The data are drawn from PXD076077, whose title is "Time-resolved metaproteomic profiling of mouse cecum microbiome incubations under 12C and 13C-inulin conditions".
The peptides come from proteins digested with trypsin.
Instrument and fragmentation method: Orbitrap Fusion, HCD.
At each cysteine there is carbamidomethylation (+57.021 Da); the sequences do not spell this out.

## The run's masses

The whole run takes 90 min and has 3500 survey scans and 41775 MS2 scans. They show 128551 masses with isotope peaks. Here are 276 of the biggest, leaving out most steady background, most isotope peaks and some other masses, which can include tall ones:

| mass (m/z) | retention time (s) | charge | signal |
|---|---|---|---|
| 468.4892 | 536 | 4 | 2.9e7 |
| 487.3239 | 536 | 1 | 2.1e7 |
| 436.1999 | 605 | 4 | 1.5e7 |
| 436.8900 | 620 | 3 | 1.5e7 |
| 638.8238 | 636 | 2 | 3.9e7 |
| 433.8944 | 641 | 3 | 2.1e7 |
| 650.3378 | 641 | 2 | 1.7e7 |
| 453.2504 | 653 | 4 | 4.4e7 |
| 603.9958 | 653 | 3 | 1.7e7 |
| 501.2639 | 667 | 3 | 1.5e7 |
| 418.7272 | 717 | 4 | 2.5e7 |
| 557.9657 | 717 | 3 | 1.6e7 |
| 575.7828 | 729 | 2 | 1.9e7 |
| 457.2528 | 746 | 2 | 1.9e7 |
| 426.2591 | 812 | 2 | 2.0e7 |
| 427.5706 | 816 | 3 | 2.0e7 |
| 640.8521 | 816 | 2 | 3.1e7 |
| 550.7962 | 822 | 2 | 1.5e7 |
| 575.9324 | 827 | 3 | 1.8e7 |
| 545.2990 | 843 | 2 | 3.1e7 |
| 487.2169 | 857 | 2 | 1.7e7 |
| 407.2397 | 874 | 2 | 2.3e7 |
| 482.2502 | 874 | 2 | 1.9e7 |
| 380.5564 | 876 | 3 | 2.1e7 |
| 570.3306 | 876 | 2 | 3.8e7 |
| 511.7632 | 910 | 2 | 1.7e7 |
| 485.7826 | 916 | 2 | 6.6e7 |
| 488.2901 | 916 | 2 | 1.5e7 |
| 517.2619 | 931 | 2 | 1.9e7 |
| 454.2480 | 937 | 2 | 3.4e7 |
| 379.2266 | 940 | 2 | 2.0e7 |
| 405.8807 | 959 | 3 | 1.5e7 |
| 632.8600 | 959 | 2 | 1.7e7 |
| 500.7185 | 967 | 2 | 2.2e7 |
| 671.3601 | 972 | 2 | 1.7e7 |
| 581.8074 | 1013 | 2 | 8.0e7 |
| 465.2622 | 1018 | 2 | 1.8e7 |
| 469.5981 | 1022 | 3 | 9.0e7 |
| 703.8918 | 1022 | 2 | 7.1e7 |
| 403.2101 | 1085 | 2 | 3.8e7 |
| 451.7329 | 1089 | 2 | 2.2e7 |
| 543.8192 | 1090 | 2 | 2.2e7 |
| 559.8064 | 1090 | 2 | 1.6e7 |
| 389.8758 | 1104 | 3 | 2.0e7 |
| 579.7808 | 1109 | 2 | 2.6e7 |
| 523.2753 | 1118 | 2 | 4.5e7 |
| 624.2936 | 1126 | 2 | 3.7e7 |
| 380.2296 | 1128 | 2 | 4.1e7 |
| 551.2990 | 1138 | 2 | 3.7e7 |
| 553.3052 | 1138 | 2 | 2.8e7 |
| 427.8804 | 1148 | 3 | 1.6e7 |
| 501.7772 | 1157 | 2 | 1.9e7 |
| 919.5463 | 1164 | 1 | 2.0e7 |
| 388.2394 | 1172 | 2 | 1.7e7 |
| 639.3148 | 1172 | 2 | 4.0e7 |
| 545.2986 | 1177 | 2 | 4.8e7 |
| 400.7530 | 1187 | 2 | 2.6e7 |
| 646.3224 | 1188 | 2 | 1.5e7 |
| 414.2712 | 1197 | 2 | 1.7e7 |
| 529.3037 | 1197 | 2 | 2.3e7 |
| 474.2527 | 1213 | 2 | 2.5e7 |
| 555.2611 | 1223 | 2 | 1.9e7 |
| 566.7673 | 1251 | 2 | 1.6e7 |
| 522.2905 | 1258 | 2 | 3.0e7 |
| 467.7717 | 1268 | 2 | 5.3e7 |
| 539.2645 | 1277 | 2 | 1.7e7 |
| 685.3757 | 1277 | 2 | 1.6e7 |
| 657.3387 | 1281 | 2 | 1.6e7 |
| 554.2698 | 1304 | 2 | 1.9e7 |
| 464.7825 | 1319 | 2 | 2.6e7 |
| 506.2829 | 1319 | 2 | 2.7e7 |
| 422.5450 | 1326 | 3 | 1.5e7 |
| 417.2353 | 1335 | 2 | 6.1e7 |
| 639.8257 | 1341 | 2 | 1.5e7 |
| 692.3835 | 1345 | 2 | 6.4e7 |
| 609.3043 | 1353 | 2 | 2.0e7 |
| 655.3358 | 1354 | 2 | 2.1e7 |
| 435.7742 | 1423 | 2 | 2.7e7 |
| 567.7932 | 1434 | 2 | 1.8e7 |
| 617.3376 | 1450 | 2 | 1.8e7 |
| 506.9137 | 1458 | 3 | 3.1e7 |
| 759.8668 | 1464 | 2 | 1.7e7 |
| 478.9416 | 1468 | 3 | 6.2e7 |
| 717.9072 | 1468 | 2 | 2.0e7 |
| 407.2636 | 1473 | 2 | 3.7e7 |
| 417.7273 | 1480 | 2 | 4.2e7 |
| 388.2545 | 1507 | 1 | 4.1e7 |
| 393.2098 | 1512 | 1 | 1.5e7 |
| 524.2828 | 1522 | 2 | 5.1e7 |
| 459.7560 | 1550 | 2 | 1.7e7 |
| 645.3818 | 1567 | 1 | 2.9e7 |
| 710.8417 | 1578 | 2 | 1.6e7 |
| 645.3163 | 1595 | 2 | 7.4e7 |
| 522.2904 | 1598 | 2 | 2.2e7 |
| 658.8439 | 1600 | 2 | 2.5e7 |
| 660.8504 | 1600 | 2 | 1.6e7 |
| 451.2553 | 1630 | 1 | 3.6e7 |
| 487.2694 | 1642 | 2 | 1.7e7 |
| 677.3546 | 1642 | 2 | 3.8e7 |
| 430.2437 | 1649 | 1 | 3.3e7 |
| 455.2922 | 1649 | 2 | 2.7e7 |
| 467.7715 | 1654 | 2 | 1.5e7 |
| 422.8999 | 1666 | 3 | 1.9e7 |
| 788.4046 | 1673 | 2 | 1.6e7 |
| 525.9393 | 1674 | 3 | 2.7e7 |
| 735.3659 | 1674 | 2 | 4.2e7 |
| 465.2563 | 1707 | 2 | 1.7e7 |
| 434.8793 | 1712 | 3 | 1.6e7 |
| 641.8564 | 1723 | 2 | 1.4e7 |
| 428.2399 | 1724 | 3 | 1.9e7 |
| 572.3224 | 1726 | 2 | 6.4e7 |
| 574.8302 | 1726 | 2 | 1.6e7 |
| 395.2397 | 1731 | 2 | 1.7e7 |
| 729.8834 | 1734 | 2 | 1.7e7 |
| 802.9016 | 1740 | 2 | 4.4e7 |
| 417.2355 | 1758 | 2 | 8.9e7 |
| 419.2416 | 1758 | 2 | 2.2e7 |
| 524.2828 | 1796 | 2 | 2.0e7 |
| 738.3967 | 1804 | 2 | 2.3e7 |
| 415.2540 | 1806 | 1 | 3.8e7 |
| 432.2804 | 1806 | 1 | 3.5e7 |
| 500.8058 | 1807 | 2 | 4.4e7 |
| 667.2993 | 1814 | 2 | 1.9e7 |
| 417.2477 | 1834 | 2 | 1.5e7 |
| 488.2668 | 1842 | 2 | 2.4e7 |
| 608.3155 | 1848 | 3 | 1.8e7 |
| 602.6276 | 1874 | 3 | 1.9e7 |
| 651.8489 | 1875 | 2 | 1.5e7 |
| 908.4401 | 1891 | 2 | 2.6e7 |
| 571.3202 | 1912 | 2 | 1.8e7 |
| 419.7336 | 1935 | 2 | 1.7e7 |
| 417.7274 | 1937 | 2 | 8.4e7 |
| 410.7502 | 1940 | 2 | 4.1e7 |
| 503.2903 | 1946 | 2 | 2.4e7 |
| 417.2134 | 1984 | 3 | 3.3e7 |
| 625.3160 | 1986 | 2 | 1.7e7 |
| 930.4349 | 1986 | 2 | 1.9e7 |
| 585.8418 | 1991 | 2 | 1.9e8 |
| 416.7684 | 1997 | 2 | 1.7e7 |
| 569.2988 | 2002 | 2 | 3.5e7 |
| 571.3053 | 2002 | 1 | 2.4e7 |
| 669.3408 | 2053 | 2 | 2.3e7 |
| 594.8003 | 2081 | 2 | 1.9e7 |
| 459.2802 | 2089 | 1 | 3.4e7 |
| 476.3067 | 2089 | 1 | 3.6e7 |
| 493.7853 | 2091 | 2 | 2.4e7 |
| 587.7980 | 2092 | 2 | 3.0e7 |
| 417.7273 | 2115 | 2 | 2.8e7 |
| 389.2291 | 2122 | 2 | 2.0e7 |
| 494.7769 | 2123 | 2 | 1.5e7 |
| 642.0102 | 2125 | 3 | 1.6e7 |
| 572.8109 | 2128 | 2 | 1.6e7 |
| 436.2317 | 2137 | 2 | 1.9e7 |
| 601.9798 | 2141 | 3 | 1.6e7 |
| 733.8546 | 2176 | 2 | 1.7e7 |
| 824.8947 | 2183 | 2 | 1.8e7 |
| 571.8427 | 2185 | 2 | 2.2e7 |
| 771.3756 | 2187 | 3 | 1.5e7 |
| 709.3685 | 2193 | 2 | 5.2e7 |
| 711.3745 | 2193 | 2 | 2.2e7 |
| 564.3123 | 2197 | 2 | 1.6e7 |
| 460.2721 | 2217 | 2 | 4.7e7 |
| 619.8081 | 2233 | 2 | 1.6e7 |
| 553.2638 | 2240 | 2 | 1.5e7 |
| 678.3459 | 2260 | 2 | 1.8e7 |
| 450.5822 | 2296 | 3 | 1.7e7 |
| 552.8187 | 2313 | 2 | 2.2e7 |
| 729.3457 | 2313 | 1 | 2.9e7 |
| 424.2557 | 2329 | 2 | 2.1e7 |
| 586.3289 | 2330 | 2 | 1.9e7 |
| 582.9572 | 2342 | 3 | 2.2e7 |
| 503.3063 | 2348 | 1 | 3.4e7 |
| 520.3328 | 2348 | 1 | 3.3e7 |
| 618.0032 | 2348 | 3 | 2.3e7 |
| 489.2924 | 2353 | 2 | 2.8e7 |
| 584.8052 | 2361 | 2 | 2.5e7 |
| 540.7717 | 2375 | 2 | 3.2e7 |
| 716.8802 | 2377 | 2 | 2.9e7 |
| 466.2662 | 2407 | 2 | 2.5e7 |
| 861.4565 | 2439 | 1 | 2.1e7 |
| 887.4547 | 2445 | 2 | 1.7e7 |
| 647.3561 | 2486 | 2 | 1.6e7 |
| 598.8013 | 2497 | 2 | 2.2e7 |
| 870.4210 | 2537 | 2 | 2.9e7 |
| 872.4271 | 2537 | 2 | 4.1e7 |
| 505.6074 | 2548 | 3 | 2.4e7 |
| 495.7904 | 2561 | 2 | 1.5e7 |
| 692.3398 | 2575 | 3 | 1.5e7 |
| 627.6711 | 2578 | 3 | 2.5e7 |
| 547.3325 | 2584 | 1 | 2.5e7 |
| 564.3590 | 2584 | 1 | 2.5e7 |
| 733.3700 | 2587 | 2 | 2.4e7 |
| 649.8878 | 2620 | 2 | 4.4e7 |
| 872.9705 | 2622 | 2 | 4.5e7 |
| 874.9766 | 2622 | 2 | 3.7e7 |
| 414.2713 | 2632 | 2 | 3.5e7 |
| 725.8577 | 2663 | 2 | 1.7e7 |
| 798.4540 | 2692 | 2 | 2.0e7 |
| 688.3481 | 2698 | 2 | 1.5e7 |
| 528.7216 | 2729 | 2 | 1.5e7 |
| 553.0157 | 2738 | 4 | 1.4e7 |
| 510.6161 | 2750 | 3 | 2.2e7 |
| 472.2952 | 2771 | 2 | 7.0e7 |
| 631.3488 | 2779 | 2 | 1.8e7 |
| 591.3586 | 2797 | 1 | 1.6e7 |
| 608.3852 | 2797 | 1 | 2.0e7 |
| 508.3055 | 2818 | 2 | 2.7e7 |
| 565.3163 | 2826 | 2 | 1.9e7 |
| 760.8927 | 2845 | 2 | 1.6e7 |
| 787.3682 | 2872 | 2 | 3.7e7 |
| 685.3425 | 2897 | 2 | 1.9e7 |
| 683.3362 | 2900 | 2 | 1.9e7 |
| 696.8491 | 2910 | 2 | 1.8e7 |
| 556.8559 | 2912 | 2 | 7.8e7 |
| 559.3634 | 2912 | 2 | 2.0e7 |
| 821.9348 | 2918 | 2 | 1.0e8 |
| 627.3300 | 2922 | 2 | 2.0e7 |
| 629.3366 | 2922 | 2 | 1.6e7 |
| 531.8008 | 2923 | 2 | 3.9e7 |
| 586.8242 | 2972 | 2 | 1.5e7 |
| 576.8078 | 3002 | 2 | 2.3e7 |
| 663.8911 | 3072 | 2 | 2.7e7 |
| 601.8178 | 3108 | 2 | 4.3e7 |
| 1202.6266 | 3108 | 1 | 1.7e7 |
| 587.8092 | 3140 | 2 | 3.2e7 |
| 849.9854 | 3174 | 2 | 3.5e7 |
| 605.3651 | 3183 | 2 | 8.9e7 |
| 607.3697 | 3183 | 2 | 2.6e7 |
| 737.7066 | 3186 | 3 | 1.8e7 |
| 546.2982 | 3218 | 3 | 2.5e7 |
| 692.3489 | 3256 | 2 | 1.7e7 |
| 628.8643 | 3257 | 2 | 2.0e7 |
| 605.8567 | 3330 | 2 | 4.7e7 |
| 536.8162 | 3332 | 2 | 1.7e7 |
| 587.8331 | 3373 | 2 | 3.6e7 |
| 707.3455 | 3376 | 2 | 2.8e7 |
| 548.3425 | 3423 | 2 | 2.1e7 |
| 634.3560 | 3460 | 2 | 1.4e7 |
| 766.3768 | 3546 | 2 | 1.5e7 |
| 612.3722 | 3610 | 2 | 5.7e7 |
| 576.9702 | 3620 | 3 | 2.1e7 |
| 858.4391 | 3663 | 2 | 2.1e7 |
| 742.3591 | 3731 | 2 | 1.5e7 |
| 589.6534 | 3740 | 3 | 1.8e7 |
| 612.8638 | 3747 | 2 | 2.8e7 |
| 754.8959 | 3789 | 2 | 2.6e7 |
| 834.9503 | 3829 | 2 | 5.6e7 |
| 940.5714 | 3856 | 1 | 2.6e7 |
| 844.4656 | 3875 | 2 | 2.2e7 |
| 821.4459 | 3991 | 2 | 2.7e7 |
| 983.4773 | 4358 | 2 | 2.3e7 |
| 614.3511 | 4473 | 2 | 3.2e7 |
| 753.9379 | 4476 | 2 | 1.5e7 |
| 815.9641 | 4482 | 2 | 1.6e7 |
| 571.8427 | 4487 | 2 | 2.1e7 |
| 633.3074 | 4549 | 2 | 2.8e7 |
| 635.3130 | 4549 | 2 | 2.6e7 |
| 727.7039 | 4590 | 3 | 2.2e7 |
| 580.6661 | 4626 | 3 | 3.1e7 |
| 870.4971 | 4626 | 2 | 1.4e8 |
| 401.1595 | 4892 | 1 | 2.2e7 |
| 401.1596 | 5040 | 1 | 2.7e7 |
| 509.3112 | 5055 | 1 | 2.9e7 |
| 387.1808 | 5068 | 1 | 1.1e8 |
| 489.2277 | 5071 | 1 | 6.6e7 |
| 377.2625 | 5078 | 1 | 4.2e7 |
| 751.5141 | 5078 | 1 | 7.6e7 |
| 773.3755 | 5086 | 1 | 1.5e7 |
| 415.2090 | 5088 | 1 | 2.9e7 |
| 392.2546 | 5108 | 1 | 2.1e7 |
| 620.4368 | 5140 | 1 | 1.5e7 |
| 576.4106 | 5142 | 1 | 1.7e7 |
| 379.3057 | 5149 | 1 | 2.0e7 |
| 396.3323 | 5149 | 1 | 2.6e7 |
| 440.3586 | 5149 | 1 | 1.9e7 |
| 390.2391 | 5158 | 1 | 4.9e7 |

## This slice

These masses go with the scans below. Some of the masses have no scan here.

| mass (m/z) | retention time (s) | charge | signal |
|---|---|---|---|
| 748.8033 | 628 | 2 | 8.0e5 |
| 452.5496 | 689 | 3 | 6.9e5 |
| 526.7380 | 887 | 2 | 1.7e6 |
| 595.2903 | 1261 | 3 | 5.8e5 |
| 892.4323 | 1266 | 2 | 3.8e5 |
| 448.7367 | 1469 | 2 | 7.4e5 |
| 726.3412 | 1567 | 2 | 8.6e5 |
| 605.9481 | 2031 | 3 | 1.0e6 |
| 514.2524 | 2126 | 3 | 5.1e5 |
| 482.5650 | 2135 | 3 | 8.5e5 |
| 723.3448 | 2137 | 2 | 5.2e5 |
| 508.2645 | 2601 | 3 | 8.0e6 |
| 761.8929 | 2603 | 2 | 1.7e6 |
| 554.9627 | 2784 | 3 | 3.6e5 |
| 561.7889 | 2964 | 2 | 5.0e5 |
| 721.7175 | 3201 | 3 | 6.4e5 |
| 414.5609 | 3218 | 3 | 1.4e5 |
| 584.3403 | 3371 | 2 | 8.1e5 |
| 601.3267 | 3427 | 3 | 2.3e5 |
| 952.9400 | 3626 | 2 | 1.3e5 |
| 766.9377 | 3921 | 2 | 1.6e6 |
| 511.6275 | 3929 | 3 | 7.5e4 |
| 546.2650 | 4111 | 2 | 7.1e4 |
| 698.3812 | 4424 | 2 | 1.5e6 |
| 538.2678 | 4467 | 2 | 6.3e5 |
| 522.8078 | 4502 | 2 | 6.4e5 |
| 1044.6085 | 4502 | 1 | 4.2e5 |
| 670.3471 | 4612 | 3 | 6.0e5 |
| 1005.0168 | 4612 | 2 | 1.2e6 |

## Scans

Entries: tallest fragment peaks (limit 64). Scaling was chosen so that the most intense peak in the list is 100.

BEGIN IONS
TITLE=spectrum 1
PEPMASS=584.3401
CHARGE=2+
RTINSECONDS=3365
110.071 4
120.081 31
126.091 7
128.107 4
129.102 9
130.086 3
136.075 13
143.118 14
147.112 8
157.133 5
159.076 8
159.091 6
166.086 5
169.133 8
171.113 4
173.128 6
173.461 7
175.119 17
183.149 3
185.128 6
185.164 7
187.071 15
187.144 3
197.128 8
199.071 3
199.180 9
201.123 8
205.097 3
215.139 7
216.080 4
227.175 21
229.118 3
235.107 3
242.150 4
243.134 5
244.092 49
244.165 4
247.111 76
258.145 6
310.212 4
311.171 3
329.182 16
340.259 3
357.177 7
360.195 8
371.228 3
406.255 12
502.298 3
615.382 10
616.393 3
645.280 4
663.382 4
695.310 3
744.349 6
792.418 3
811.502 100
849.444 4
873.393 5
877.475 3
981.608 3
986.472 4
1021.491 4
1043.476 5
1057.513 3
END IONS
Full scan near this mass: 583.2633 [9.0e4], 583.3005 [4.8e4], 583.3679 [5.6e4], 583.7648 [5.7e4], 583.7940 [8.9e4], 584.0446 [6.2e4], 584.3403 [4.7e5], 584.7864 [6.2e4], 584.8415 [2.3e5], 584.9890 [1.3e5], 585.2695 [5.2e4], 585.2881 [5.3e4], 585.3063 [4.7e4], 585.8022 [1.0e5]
Top hit: DAGIPVIVIDR
P(correct): 0.85
Also possible: none of these, 0.15
Ion assignments: 159.076: a(2), 175.119: y(1), 187.071: b(2), 242.150: internal AGI, 244.092: b(3), 310.212: internal IPV, 329.182: a(4), 357.177: b(4), 406.255: y(7) 2+, 502.298: y(4), 615.382: y(5), 811.502: y(7), 981.608: y(9)

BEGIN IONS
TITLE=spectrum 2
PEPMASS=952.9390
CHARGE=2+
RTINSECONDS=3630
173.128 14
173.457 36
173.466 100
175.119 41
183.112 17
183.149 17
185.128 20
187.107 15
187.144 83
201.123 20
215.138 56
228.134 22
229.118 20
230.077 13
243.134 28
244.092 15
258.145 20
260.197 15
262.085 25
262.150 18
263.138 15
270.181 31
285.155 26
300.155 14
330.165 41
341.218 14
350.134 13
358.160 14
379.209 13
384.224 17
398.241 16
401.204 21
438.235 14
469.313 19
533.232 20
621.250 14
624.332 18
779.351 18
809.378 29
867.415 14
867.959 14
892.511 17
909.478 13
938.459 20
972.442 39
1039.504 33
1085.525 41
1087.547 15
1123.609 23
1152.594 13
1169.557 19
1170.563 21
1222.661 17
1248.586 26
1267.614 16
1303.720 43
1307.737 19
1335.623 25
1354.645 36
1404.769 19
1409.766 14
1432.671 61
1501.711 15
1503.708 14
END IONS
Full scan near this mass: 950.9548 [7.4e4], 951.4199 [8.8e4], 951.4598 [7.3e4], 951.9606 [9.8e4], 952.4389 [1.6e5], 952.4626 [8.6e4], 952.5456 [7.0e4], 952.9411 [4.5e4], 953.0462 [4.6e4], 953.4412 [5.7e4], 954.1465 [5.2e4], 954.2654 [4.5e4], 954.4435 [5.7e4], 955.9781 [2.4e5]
Top hit: LEDNPSYLYYLGEGDR isolated at M+1
P(correct): 0.98
Ion assignments: 175.119: y(1), 215.138: a(2), 243.134: b(2), 244.092: internal GEG, 300.155: internal LGE, 330.165: a(3), 358.160: b(3), 533.232: y(5), 809.378: y(7), 972.442: y(8), 1085.525: y(9), 1248.586: y(10), 1335.623: y(11), 1432.671: y(12)

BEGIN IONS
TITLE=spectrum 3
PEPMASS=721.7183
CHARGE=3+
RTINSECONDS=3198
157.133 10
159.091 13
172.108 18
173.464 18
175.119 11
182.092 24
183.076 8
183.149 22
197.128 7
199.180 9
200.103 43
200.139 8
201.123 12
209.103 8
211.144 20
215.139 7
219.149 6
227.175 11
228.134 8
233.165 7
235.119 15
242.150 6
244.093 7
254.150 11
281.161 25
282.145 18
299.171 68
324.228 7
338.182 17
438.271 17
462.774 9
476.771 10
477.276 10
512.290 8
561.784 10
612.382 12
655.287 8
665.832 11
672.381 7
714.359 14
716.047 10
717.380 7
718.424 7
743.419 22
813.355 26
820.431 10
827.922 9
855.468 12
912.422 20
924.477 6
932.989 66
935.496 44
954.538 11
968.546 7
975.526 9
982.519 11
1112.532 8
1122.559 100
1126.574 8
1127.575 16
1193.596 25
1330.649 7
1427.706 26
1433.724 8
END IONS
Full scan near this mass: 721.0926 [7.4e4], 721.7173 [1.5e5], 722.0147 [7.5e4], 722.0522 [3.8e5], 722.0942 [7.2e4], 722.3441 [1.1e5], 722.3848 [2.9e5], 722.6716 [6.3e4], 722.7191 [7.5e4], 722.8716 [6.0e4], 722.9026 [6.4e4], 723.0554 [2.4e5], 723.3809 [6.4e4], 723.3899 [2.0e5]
Top hit: QAVPLINPHAPLVGTGMEYR
P(correct): 0.50
Also possible: QAVPLINPHAPIVGTGMEYR, 0.50
Ion assignments (best match): 172.108: a(2), 175.119: y(1), 182.092: b(2)-H2O, 183.076: b(2)-NH3, 183.149: internal PL-CO, 197.128: internal VP, 199.180: internal LI-CO, 200.103: b(2), 200.139: internal IN-CO, 209.103: internal HA, 211.144: internal PL, 227.175: internal LI, 228.134: internal IN, 235.119: internal PH, 281.161: b(3)-H2O, 282.145: b(3)-NH3, 299.171: b(3), 324.228: internal PLI, 338.182: y(2), 438.271: internal PLIN, 476.771: b(9)-H2O 2+, 477.276: b(9)-H2O 2+ M+1, 512.290: b(10)-H2O 2+, 561.784: y(10) 2+, 655.287: y(5), 665.832: y(12) 2+, 672.381: internal PLINPH, 714.359: y(13) 2+, 716.047: precursor-NH3 3+, 718.424: b(7)-H2O, 813.355: y(7), 827.922: y(15) 2+, 912.422: y(8), 924.477: y(17)-NH3 2+, 932.989: y(17) 2+, 982.519: y(18) 2+, 1122.559: y(10), 1193.596: y(11), 1330.649: y(12), 1427.706: y(13)

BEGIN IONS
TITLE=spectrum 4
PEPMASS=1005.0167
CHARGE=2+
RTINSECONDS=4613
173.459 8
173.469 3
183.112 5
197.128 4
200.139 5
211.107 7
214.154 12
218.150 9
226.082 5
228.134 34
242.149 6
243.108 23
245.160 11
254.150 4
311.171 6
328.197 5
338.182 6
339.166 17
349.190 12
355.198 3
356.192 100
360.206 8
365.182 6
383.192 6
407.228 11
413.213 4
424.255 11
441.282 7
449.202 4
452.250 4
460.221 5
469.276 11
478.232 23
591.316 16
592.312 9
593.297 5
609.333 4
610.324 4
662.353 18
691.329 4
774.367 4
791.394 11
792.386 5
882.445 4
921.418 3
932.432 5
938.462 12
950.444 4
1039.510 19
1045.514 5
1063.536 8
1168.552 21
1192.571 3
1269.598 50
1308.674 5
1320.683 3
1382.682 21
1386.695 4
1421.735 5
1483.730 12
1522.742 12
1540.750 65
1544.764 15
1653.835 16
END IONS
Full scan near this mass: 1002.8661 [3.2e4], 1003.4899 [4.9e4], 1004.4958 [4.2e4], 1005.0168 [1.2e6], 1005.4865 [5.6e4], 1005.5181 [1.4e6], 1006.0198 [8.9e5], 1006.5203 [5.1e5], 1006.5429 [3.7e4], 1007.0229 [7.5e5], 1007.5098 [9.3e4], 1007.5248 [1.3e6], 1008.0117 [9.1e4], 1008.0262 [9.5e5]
Top hit: LNQIGTLTETFEAIEMAK
P(correct): 0.95
Also possible: INQIGTLTETFEAIEMAK, 0.05
Ion assignments (best match): 200.139: a(2), 211.107: b(2)-NH3, 214.154: internal QI-CO, 218.150: y(2), 228.134: b(2), 242.149: internal QI, 243.108: internal NQ, 328.197: a(3), 338.182: b(3)-H2O, 339.166: b(3)-NH3, 349.190: y(3), 356.192: b(3), 413.213: internal NQIG, 441.282: a(4), 449.202: internal TFEA, 452.250: b(4)-NH3, 460.221: y(4)-H2O, 469.276: b(4), 478.232: y(4), 591.316: y(5), 609.333: b(6)-H2O, 662.353: y(6), 774.367: y(7)-NH3, 791.394: y(7), 882.445: y(16)-H2O 2+, 938.462: y(8), 1039.510: y(9), 1168.552: y(10), 1269.598: y(11), 1382.682: y(12), 1483.730: y(13), 1522.742: y(14)-H2O, 1540.750: y(14), 1653.835: y(15)

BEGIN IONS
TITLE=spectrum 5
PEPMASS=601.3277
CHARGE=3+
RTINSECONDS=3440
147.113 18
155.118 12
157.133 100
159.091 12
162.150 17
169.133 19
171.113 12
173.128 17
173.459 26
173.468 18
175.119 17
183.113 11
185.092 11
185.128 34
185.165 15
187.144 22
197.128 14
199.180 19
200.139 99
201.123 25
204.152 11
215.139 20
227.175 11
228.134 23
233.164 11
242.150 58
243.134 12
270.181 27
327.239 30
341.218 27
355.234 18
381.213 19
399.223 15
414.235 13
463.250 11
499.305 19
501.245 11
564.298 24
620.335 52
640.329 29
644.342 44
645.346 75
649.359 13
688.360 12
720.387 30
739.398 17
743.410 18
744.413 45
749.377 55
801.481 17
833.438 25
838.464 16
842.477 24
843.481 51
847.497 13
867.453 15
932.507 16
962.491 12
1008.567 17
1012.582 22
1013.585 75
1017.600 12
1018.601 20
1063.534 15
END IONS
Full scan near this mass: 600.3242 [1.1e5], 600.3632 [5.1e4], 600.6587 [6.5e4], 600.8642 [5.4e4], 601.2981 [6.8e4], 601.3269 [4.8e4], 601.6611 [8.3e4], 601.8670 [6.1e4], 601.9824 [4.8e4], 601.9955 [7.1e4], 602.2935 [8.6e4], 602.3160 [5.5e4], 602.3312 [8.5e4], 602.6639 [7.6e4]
Top hit: NIPSLTITNVEGSTLSR
P(correct): 0.90
Ion assignments: 175.119: y(1), 200.139: a(2), 228.134: b(2), 620.335: y(6), 739.398: y(14) 2+, 749.377: y(7), 962.491: y(9), 1063.534: y(10)

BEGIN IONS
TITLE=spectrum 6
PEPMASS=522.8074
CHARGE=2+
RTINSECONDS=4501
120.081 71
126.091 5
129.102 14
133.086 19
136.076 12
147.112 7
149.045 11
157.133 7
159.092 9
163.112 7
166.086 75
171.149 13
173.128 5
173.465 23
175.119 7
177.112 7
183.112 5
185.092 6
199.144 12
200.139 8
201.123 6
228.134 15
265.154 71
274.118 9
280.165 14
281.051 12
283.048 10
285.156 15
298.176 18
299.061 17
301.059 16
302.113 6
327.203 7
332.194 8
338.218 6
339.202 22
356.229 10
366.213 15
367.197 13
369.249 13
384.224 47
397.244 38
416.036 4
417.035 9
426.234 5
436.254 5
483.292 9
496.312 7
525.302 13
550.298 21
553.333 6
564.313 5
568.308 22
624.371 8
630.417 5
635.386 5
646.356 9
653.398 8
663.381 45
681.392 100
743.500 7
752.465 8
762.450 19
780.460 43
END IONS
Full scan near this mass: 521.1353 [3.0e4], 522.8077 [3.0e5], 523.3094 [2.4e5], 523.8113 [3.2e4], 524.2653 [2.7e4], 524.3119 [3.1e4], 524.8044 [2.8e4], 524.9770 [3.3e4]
Top hit: QVGVPSIVVF
P(correct): 0.99
Ion assignments: 120.081: Imm-F, 166.086: y(1), 171.149: internal VV-CO, 173.128: internal SI-CO, 183.112: internal SI-H2O, 185.092: internal PS, 199.144: internal VV, 200.139: a(2), 201.123: internal SI, 228.134: b(2), 265.154: y(2), 280.165: internal PSI-H2O, 285.156: b(3), 298.176: internal PSI, 356.229: a(4), 366.213: b(4)-H2O, 367.197: b(4)-NH3, 384.224: b(4), 397.244: internal VPSI, 496.312: internal PSIVV, 550.298: b(6)-H2O, 568.308: b(6), 653.398: a(7), 663.381: b(7)-H2O, 681.392: b(7), 752.465: a(8), 762.450: b(8)-H2O, 780.460: b(8)

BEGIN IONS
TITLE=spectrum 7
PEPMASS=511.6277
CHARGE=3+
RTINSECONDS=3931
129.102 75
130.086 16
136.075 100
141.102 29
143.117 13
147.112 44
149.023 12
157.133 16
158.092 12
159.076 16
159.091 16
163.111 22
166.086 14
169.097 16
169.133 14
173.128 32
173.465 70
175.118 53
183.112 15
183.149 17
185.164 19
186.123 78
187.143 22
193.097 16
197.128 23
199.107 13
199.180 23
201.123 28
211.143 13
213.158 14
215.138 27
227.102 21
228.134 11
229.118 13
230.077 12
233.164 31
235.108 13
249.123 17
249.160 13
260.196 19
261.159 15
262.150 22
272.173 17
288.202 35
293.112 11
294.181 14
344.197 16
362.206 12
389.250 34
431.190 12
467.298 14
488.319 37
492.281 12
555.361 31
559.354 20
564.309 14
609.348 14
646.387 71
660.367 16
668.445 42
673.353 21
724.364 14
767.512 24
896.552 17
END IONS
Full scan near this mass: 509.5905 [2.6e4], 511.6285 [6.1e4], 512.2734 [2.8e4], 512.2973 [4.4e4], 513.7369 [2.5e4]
Top hit: ITFIESPVSAVITR
P(correct): 0.99
Ion assignments: 158.092: y(1)-NH3, 175.118: y(1), 186.123: y(3)-H2O 2+, 187.143: a(2), 197.128: b(2)-H2O, 215.138: b(2), 344.197: b(3)-H2O, 362.206: b(3), 389.250: y(3), 488.319: y(4), 559.354: y(5), 646.387: y(6), 673.353: b(6)-H2O

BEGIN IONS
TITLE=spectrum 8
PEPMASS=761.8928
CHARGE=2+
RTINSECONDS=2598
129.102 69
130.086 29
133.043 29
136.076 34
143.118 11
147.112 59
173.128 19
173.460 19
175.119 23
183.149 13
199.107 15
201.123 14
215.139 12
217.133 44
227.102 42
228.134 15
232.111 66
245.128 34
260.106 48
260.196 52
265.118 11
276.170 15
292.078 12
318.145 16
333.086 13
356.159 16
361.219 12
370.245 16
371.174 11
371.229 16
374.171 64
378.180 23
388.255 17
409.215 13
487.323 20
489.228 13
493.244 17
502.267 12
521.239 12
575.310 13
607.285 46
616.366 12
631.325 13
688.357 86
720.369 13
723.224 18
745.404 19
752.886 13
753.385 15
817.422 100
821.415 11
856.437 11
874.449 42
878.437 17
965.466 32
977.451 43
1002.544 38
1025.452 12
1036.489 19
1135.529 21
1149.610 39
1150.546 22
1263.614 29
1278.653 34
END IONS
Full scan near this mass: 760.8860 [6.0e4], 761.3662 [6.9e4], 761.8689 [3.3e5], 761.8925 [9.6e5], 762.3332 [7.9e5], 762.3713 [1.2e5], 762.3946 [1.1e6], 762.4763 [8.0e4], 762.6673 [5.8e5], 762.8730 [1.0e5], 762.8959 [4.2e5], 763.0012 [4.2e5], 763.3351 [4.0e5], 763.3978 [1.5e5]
Top hit: FPEFKEEEVQLK
P(correct): 0.99
Ion assignments: 129.102: y(1)-H2O, 130.086: y(1)-NH3, 147.112: y(1), 199.107: internal PE-CO, 217.133: a(2), 227.102: internal PE, 228.134: internal VQ, 245.128: b(2), 260.196: y(2), 276.170: internal FK, 356.159: b(3)-H2O, 370.245: y(3)-H2O, 371.229: y(3)-NH3, 374.171: b(3), 388.255: y(3), 487.323: y(4), 493.244: a(4), 502.267: internal PEFK, 521.239: b(4), 575.310: y(9) 2+, 616.366: y(5), 631.325: b(5)-H2O, 688.357: y(11) 2+, 745.404: y(6), 752.886: precursor-H2O 2+, 753.385: precursor-NH3 2+, 856.437: y(7)-H2O, 874.449: y(7), 1002.544: y(8), 1135.529: b(9), 1149.610: y(9), 1278.653: y(10)

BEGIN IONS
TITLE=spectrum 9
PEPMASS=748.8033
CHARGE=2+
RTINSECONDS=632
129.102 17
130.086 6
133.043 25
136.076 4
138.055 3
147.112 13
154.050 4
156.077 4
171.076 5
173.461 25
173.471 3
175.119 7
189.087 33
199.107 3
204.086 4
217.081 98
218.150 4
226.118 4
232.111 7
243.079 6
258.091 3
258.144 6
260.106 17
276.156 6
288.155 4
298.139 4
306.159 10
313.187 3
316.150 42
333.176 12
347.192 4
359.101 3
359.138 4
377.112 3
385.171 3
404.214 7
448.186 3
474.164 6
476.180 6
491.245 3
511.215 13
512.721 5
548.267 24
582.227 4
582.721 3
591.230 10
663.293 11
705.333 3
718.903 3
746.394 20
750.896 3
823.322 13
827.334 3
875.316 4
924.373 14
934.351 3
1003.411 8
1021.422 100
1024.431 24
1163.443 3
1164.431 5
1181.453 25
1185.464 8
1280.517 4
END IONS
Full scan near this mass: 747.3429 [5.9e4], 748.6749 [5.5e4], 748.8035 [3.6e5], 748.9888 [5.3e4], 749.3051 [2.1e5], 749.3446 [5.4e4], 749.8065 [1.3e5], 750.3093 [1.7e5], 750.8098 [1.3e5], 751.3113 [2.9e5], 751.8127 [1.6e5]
Top hit: SEVCPTCDGSGAEK
P(correct): 0.99
Ion assignments: 129.102: y(1)-H2O, 130.086: y(1)-NH3, 133.043: Imm-C(cam), 147.112: y(1), 189.087: a(2), 199.107: internal PT, 217.081: b(2), 232.111: internal VC-CO, 258.091: internal CP, 258.144: y(2)-H2O, 260.106: internal VC, 276.156: y(2), 288.155: a(3), 298.139: b(3)-H2O, 316.150: b(3), 347.192: y(3), 359.101: internal TCD-H2O, 359.138: internal CPT, 377.112: internal TCD, 404.214: y(4), 448.186: a(4), 474.164: internal PTCD, 476.180: b(4), 491.245: y(5), 511.215: y(10) 2+, 548.267: y(6), 582.227: y(11)-H2O 2+, 582.721: y(11)-NH3 2+, 591.230: y(11) 2+, 663.293: y(7), 823.322: y(8), 924.373: y(9), 1003.411: y(10)-H2O, 1021.422: y(10), 1163.443: y(11)-H2O, 1164.431: y(11)-NH3, 1181.453: y(11), 1280.517: y(12)

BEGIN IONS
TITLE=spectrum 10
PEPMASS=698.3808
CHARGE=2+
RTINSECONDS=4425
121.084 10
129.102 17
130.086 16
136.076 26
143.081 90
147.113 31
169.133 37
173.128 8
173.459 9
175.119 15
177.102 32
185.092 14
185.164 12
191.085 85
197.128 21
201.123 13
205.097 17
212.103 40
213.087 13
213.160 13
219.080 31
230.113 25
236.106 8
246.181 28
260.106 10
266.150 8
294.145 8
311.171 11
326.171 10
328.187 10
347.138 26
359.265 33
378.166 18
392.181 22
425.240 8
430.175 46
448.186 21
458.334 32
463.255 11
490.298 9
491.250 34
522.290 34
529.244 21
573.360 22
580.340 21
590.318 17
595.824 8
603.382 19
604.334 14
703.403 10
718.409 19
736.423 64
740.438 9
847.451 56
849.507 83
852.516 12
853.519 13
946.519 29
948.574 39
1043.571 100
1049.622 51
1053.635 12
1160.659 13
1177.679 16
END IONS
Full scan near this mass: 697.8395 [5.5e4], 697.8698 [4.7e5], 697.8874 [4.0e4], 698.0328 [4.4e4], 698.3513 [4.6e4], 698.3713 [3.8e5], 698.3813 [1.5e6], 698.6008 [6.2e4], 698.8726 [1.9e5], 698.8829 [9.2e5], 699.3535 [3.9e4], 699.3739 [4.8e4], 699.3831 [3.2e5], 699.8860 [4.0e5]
Top hit: SMQTVIYDVLVK
P(correct): 0.99
Ion assignments: 129.102: y(1)-H2O, 130.086: y(1)-NH3, 136.076: Imm-Y, 147.113: y(1), 173.128: internal TV-CO, 185.164: internal VI-CO, 191.085: a(2), 201.123: internal TV, 212.103: internal QT-H2O, 213.160: internal VI, 219.080: b(2), 230.113: internal QT, 246.181: y(2), 260.106: internal MQ, 328.187: internal DVL, 347.138: b(3), 359.265: y(3), 378.166: internal YDV, 392.181: internal IYD, 430.175: b(4)-H2O, 448.186: b(4), 458.334: y(4), 491.250: internal VIYD, 529.244: b(5)-H2O, 573.360: y(5), 580.340: y(10)-H2O 2+, 718.409: y(6)-H2O, 736.423: y(6), 849.507: y(7), 948.574: y(8), 1049.622: y(9), 1160.659: y(10)-NH3, 1177.679: y(10)
Probably co-isolated: GFFPVEDLTTLR, 2+, precursor 697.87. Ions: 175.119: y(1), 205.097: b(2), 490.298: y(4), 603.382: y(5), 847.451: y(7), 946.519: y(8), 1043.571: y(9)

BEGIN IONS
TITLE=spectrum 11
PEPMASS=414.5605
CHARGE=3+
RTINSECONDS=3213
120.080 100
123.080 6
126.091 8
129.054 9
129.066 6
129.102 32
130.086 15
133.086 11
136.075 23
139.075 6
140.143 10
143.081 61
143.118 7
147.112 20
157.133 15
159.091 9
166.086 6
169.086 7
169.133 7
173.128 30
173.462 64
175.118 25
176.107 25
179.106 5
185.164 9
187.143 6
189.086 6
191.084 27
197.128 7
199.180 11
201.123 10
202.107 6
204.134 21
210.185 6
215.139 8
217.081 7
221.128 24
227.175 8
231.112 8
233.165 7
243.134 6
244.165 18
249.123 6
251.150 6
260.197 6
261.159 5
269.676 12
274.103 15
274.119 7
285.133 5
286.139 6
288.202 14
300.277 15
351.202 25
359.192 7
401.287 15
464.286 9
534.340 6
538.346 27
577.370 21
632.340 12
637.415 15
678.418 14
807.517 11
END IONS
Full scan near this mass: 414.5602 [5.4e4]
Top hit: SMTDGLVHLLR
P(correct): 0.99
Ion assignments: 175.118: y(1), 191.084: a(2), 269.676: y(4) 2+, 288.202: y(2), 401.287: y(3), 538.346: y(4), 637.415: y(5), 807.517: y(7)

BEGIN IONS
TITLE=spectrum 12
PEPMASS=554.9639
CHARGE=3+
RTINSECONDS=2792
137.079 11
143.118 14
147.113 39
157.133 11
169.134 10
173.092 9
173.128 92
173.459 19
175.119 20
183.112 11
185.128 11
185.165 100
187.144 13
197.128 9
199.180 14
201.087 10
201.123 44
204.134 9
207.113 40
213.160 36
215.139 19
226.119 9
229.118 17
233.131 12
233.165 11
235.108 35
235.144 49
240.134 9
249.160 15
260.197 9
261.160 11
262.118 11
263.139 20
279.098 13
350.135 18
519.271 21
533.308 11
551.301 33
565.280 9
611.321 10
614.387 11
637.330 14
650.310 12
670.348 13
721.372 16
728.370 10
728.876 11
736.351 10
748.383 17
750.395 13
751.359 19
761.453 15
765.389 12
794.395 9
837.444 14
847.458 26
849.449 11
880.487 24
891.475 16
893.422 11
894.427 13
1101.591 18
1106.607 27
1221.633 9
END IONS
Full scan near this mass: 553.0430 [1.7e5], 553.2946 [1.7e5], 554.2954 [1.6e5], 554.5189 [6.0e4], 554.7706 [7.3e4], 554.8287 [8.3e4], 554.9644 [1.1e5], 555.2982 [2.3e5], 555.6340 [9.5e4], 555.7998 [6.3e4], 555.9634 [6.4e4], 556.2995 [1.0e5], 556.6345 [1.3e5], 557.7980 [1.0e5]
Top hit: VIAYDPFENPELKK
P(correct): 0.90
Ion assignments: 147.113: y(1), 185.165: a(2), 213.160: b(2), 551.301: y(9) 2+, 614.387: y(5), 1101.591: y(9)

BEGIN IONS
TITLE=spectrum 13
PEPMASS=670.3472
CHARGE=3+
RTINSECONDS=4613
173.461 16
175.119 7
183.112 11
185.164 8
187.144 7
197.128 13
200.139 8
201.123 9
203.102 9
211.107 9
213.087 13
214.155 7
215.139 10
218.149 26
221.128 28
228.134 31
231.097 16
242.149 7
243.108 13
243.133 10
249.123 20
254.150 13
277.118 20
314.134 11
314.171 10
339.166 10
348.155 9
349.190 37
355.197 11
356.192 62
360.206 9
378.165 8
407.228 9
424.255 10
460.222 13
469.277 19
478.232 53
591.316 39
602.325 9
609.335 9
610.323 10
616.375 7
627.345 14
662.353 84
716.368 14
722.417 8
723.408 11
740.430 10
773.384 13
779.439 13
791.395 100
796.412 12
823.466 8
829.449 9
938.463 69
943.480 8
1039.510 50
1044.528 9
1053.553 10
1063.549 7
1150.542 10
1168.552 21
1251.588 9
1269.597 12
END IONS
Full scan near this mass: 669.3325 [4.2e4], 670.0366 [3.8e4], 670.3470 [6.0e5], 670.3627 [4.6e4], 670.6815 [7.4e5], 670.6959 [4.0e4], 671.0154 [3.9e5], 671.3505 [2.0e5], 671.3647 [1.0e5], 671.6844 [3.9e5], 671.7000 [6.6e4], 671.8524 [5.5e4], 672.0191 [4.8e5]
Same neutral mass as scan 4, at another charge and at about the same time. Shared peaks include scan 4's y(4), y(5), y(6), y(7), y(8), y(9), y(10) and y(11).
Top hit: LNQIGTLTETFEAIEMAK
P(correct): 0.95
Also possible: INQIGTLTETFEAIEMAK, 0.05
Ion assignments (best match): 187.144: internal TL-CO, 197.128: internal TL-H2O, 200.139: a(2), 201.123: y(2)-NH3, 203.102: internal TE-CO, 211.107: b(2)-NH3, 213.087: internal TE-H2O, 214.155: internal QI-CO, 215.139: internal TL, 218.149: y(2), 221.128: internal TF-CO, 228.134: b(2), 231.097: internal TE, 242.149: internal QI, 243.108: internal NQ, 243.133: internal IE, 249.123: internal TF, 277.118: internal FE, 314.171: internal EAI, 339.166: b(3)-NH3, 348.155: internal FEA, 349.190: y(3), 356.192: b(3), 378.165: internal ETF, 460.222: y(4)-H2O, 469.277: b(4), 478.232: y(4), 591.316: y(5), 609.335: b(6)-H2O, 610.323: b(6)-NH3, 627.345: b(6), 662.353: y(6), 722.417: b(7)-H2O, 723.408: b(7)-NH3, 740.430: b(7), 773.384: y(7)-H2O, 791.395: y(7), 823.466: b(8)-H2O, 938.463: y(8), 1039.510: y(9), 1053.553: b(10)-H2O, 1150.542: y(10)-H2O, 1168.552: y(10), 1251.588: y(11)-H2O, 1269.597: y(11)

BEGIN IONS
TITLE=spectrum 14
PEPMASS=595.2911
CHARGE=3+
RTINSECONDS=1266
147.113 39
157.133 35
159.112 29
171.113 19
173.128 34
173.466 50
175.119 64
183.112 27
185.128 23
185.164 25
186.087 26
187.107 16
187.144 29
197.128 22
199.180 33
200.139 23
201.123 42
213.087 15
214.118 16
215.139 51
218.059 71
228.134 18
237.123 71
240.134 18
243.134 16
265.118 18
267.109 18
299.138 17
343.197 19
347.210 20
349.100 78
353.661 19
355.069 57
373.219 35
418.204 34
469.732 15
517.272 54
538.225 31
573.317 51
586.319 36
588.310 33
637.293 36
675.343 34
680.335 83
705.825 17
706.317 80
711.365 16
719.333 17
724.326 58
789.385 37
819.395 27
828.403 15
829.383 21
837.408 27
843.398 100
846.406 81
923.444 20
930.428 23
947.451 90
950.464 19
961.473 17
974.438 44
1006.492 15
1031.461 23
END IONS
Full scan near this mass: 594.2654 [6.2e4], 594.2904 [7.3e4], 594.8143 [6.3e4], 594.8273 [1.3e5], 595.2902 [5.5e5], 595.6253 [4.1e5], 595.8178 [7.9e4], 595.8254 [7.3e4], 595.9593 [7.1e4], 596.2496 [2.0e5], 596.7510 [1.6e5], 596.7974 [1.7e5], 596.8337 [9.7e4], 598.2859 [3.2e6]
Top hit: HEGVDVSITGNSTNPTR
P(correct): 0.99
Ion assignments: 175.119: y(1), 267.109: b(2), 353.661: b(7)-H2O 2+, 373.219: y(3), 469.732: b(9) 2+, 538.225: b(5), 588.310: y(5), 637.293: b(6), 675.343: y(6), 724.326: b(7), 789.385: y(7), 819.395: b(8)-H2O, 829.383: y(8)-NH3, 837.408: b(8), 846.406: y(8), 930.428: y(9)-NH3, 947.451: y(9)

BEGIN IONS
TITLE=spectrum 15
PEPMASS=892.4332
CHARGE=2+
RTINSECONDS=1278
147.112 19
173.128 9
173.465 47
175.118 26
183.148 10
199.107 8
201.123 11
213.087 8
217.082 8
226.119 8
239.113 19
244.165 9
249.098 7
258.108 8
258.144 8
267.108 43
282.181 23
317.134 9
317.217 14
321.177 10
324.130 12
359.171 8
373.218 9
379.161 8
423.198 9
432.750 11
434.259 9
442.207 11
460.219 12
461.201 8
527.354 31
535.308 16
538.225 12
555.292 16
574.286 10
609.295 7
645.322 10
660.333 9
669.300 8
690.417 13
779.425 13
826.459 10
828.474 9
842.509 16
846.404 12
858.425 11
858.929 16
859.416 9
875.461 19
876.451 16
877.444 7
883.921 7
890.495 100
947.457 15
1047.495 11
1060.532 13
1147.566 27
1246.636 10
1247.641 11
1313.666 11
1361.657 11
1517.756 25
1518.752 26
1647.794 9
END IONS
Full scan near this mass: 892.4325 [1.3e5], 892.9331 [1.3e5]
The same neutral mass as scan 14, in a different charge state and at about the same time. The peaks in common include that scan's b(2), b(5), y(1), y(3), y(8) and y(9).
Top hit: HEGVDVSITGNSTNPTR
P(correct): 0.99
Ion assignments: 175.118: y(1), 239.113: a(2), 249.098: b(2)-H2O, 267.108: b(2), 324.130: b(3), 373.218: y(3), 423.198: b(4), 538.225: b(5), 574.286: y(11) 2+, 846.404: y(8), 883.921: precursor-NH3 2+, 947.457: y(9), 1060.532: y(10), 1147.566: y(11), 1246.636: y(12), 1247.641: y(12) M+1, 1361.657: y(13), 1517.756: y(15), 1518.752: y(15) M+1

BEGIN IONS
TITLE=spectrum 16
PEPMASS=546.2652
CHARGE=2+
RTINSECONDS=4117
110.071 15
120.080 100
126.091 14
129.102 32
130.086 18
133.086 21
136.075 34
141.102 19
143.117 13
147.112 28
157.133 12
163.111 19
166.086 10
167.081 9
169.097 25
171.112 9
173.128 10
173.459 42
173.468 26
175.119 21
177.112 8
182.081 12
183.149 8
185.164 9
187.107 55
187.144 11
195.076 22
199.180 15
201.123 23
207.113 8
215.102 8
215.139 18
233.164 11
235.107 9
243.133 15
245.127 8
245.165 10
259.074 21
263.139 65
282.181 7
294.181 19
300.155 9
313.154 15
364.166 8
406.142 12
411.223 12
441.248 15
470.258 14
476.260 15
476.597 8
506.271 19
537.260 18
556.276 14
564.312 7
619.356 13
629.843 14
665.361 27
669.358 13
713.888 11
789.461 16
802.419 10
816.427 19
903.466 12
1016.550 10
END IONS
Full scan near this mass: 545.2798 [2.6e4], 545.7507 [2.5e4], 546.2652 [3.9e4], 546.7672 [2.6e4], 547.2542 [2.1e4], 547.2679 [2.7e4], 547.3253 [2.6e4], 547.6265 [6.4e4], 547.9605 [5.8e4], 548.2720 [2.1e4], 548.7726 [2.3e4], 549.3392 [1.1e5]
Top hit: QM[+15.9949]FLDFFK
P(correct): 0.99
Ion assignments: 120.080: Imm-F, 129.102: y(1)-H2O, 130.086: y(1)-NH3, 147.112: y(1), 259.074: b(2)-NH3, 294.181: y(2), 406.142: b(3)-NH3, 441.248: y(3), 537.260: precursor-H2O 2+, 556.276: y(4), 669.358: y(5), 816.427: y(6)

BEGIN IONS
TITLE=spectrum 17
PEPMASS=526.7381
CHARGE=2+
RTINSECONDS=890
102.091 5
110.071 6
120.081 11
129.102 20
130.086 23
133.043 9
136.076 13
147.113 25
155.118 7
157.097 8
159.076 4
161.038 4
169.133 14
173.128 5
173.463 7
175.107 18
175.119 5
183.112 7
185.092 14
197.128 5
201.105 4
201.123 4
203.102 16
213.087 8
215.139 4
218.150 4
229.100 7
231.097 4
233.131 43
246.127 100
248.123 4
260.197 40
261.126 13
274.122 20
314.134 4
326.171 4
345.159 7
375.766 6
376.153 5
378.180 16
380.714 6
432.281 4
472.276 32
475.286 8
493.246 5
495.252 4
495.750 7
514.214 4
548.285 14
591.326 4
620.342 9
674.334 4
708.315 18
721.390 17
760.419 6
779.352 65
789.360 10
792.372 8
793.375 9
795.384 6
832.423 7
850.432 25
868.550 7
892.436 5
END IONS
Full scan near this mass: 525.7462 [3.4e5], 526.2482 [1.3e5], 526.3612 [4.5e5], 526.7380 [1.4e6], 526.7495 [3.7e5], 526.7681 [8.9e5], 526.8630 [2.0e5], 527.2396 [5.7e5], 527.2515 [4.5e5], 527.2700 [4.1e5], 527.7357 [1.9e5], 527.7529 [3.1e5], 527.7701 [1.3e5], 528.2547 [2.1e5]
Top hit: CIACGICAK
P(correct): 0.50
Also possible: CIACGLCAK, 0.50
Ion assignments (best match): 129.102: y(1)-H2O, 130.086: y(1)-NH3, 133.043: a(1), 147.113: y(1), 201.123: y(2)-NH3, 218.150: y(2), 246.127: a(2), 274.122: b(2), 345.159: b(3), 378.180: y(3), 548.285: y(5), 708.315: y(6), 779.352: y(7), 892.436: y(8)

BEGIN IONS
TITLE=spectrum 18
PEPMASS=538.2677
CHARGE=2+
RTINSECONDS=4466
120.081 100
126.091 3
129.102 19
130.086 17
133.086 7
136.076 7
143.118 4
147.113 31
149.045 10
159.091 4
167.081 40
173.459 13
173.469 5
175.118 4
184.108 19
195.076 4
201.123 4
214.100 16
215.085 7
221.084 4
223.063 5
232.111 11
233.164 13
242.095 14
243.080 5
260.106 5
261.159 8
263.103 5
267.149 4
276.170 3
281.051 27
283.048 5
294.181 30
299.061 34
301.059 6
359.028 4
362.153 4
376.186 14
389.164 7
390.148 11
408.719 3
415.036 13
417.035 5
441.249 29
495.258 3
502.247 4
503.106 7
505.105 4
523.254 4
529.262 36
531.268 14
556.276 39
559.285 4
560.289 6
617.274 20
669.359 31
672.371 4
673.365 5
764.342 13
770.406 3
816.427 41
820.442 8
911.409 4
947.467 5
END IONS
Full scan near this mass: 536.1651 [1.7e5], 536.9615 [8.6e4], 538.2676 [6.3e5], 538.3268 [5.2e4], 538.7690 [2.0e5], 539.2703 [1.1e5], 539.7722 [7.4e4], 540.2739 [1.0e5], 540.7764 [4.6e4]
Relative to scan 16, this peptide measures about 16.00 Da lighter. The peaks in common include that scan's y(1), y(2), y(3), y(4), y(5) and y(6).
Top hit: QMFLDFFK
P(correct): 0.99
Ion assignments: 120.081: Imm-F, 129.102: y(1)-H2O, 130.086: y(1)-NH3, 147.113: y(1), 232.111: a(2), 233.164: internal FL-CO, 242.095: b(2)-H2O, 243.080: b(2)-NH3, 260.106: b(2), 261.159: internal FL, 263.103: internal DF, 276.170: y(2)-H2O, 294.181: y(2), 376.186: internal FLD, 389.164: b(3)-H2O, 390.148: b(3)-NH3, 408.719: y(6) 2+, 441.249: y(3), 502.247: b(4)-H2O, 523.254: internal FLDF, 529.262: precursor-H2O 2+, 556.276: y(4), 617.274: b(5)-H2O, 669.359: y(5), 764.342: b(6)-H2O, 816.427: y(6), 911.409: b(7)-H2O, 947.467: y(7)

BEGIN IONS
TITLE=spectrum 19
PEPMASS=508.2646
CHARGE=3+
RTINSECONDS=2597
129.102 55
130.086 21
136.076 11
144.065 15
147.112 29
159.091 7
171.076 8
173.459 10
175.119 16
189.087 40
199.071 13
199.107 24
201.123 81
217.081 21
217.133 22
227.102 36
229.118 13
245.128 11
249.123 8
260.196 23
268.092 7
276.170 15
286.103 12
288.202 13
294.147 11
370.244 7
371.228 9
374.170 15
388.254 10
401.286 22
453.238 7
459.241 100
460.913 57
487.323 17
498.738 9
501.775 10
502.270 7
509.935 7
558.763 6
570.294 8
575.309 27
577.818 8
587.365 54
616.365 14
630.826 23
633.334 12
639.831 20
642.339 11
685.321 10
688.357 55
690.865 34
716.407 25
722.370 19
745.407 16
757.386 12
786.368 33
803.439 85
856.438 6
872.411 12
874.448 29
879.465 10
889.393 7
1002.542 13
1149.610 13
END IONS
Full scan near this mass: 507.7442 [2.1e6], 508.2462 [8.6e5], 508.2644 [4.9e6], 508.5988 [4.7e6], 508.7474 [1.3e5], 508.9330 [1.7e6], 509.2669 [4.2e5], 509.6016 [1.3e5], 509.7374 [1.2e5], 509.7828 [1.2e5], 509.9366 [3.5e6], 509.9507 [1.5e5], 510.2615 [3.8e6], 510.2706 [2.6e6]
The same neutral mass as scan 8, at another charge and at about the same time. The peaks in common include scan 8's y(4), y(5), y(6), y(7), y(8), y(9), y(9) 2+ and y(11) 2+.
Top hit: FPEFKEEEVQLK
P(correct): 0.99
Ion assignments: 129.102: y(1)-H2O, 130.086: y(1)-NH3, 147.112: y(1), 217.133: a(2), 245.128: b(2), 260.196: y(2), 370.244: y(3)-H2O, 371.228: y(3)-NH3, 374.170: b(3), 388.254: y(3), 459.241: y(11) 3+, 487.323: y(4), 501.775: y(8) 2+, 575.309: y(9) 2+, 616.365: y(5), 630.826: y(10)-H2O 2+, 639.831: y(10) 2+, 688.357: y(11) 2+, 745.407: y(6), 856.438: y(7)-H2O, 874.448: y(7), 1002.542: y(8), 1149.610: y(9)

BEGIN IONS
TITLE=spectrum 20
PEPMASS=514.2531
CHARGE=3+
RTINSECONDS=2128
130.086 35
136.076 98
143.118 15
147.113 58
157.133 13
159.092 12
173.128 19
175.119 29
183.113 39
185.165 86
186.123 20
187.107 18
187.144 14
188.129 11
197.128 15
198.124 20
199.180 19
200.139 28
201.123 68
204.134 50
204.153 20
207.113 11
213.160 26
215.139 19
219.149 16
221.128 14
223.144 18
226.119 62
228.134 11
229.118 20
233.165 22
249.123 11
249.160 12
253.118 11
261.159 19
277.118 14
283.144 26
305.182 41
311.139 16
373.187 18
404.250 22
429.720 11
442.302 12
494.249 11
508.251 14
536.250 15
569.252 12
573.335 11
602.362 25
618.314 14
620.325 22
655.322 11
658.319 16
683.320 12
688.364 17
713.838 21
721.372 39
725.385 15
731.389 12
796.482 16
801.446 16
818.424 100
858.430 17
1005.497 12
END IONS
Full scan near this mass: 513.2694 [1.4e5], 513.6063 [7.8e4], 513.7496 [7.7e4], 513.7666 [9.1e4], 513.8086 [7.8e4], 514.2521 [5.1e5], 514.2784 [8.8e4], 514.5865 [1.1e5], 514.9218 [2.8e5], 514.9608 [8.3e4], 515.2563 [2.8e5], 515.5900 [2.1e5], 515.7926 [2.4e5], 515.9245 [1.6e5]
Top hit: PQFYFHTTDVTGK
P(correct): 0.99
Ion assignments: 130.086: y(1)-NH3, 136.076: Imm-Y, 147.113: y(1), 173.128: internal VT-CO, 183.113: internal VT-H2O, 186.123: y(2)-H2O, 187.107: y(2)-NH3, 198.124: a(2), 201.123: internal VT, 204.134: y(2), 226.119: b(2), 283.144: internal FY-CO, 305.182: y(3), 311.139: internal FY, 373.187: b(3), 404.250: y(4), 429.720: y(8) 2+, 494.249: y(9)-H2O 2+, 508.251: precursor-H2O 3+, 536.250: b(4), 569.252: b(9) 2+, 620.325: y(6), 655.322: a(5), 658.319: y(11) 2+, 683.320: b(5), 713.838: y(12)-NH3 2+, 721.372: y(7), 858.430: y(8), 1005.497: y(9)

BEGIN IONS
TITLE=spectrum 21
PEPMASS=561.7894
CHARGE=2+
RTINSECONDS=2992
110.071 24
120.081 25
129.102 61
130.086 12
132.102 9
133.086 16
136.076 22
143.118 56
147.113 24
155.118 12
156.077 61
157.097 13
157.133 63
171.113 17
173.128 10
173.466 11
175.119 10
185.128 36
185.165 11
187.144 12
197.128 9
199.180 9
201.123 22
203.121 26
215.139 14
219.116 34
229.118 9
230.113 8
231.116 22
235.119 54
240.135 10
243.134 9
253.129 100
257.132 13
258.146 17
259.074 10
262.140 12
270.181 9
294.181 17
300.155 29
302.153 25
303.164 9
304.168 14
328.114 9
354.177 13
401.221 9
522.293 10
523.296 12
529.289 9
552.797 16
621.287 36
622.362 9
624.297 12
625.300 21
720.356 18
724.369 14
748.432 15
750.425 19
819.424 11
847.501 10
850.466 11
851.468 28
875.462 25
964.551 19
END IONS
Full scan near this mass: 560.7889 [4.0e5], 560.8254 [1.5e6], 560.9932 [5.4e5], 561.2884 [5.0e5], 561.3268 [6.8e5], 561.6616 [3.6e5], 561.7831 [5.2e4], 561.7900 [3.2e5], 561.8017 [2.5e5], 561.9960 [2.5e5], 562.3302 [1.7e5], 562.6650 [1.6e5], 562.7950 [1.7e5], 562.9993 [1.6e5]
Top hit: GIMVVPDDFK isolated at M+2
P(correct): 0.90
Ion assignments: 120.081: Imm-F, 129.102: y(1)-H2O, 130.086: y(1)-NH3, 143.118: a(2), 147.113: y(1), 171.113: b(2), 294.181: y(2), 302.153: b(3), 401.221: b(4), 621.287: y(5), 720.356: y(6), 819.424: y(7)

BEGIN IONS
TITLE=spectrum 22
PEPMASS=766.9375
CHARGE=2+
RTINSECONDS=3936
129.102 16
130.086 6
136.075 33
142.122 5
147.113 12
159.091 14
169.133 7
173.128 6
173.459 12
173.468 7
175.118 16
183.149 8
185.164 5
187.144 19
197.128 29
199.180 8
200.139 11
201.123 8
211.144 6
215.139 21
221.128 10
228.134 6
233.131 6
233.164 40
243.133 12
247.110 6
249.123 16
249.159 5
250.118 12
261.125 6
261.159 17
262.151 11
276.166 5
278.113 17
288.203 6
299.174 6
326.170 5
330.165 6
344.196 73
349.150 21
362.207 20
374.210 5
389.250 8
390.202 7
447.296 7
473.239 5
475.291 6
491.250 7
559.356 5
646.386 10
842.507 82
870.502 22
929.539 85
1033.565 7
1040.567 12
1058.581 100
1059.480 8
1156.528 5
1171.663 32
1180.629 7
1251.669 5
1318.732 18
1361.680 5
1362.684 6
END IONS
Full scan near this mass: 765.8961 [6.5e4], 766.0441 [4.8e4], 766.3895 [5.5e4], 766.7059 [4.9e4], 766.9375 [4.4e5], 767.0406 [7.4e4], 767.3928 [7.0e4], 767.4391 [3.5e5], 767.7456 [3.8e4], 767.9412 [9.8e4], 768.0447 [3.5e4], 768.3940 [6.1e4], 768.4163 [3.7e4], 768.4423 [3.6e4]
The same neutral mass as scan 7, in a different charge state and at about the same time. The peaks in common include that scan's b(2), b(3), y(1), y(3), y(5) and y(6).
Top hit: ITFIESPVSAVITR
P(correct): 0.99
Ion assignments: 175.118: y(1), 187.144: a(2), 197.128: b(2)-H2O, 215.139: b(2), 221.128: internal TF-CO, 233.164: internal FI-CO, 243.133: internal IE, 249.123: internal TF, 261.159: internal FI, 276.166: y(2), 330.165: internal IES, 344.196: b(3)-H2O, 362.207: b(3), 389.250: y(3), 390.202: internal FIE, 447.296: a(4), 475.291: b(4), 491.250: internal TFIE, 559.356: y(5), 646.386: y(6), 842.507: y(8), 929.539: y(9), 1040.567: y(10)-H2O, 1058.581: y(10), 1171.663: y(11), 1318.732: y(12)

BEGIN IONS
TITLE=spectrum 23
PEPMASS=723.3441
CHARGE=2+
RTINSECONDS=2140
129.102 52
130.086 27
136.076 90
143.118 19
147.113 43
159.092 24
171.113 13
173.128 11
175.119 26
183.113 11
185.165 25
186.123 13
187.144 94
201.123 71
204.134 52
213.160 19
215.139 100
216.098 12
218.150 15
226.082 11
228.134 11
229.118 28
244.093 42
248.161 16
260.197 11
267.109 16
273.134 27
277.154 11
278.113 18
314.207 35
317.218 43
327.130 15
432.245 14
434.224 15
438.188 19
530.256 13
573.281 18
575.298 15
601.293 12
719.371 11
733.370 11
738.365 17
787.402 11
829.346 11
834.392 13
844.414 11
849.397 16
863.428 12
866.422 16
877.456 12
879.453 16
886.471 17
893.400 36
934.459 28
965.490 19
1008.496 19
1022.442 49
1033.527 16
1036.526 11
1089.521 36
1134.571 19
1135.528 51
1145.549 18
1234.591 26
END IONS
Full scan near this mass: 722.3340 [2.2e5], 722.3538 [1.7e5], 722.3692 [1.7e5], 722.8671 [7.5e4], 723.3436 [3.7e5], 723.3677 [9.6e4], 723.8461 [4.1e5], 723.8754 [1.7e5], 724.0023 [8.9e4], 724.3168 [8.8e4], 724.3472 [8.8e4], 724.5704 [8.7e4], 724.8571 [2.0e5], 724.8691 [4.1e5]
Top hit: NWHENGYLDLGK
P(correct): 0.99
Ion assignments: 129.102: y(1)-H2O, 130.086: y(1)-NH3, 136.076: Imm-Y, 147.113: y(1), 159.092: Imm-W, 186.123: y(2)-H2O, 204.134: y(2), 273.134: a(2), 317.218: y(3), 432.245: y(4), 438.188: b(3), 573.281: y(10) 2+, 879.453: y(8), 1008.496: y(9), 1145.549: y(10)

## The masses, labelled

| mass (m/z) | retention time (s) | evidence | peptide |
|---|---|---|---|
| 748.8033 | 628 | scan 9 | SEVCPTCDGSGAEK |
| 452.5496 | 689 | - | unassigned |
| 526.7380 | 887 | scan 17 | CIACGICAK (I or L uncertain) |
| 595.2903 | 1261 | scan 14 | HEGVDVSITGNSTNPTR |
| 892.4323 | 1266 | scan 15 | HEGVDVSITGNSTNPTR |
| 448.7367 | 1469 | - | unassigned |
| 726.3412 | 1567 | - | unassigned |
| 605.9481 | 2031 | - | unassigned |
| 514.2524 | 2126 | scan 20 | PQFYFHTTDVTGK |
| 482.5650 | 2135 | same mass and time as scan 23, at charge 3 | NWHENGYLDLGK |
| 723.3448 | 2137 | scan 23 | NWHENGYLDLGK |
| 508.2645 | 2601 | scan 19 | FPEFKEEEVQLK |
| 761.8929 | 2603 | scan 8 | FPEFKEEEVQLK |
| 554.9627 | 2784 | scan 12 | VIAYDPFENPELKK |
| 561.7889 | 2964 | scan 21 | GIMVVPDDFK isolated at M+2 |
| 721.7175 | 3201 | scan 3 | QAVPLINPHAPLVGTGMEYR (I or L uncertain) |
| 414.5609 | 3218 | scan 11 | SMTDGLVHLLR |
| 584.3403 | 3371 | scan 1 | DAGIPVIVIDR |
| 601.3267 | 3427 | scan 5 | NIPSLTITNVEGSTLSR |
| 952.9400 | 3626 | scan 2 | LEDNPSYLYYLGEGDR isolated at M+1 |
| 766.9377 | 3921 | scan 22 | ITFIESPVSAVITR |
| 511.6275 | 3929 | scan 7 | ITFIESPVSAVITR |
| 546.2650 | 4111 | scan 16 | QM[+15.9949]FLDFFK |
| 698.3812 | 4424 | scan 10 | SMQTVIYDVLVK |
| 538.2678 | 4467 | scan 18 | QMFLDFFK |
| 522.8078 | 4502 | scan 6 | QVGVPSIVVF |
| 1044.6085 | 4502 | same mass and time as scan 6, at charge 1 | QVGVPSIVVF |
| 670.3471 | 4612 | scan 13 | LNQIGTLTETFEAIEMAK |
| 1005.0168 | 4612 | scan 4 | LNQIGTLTETFEAIEMAK |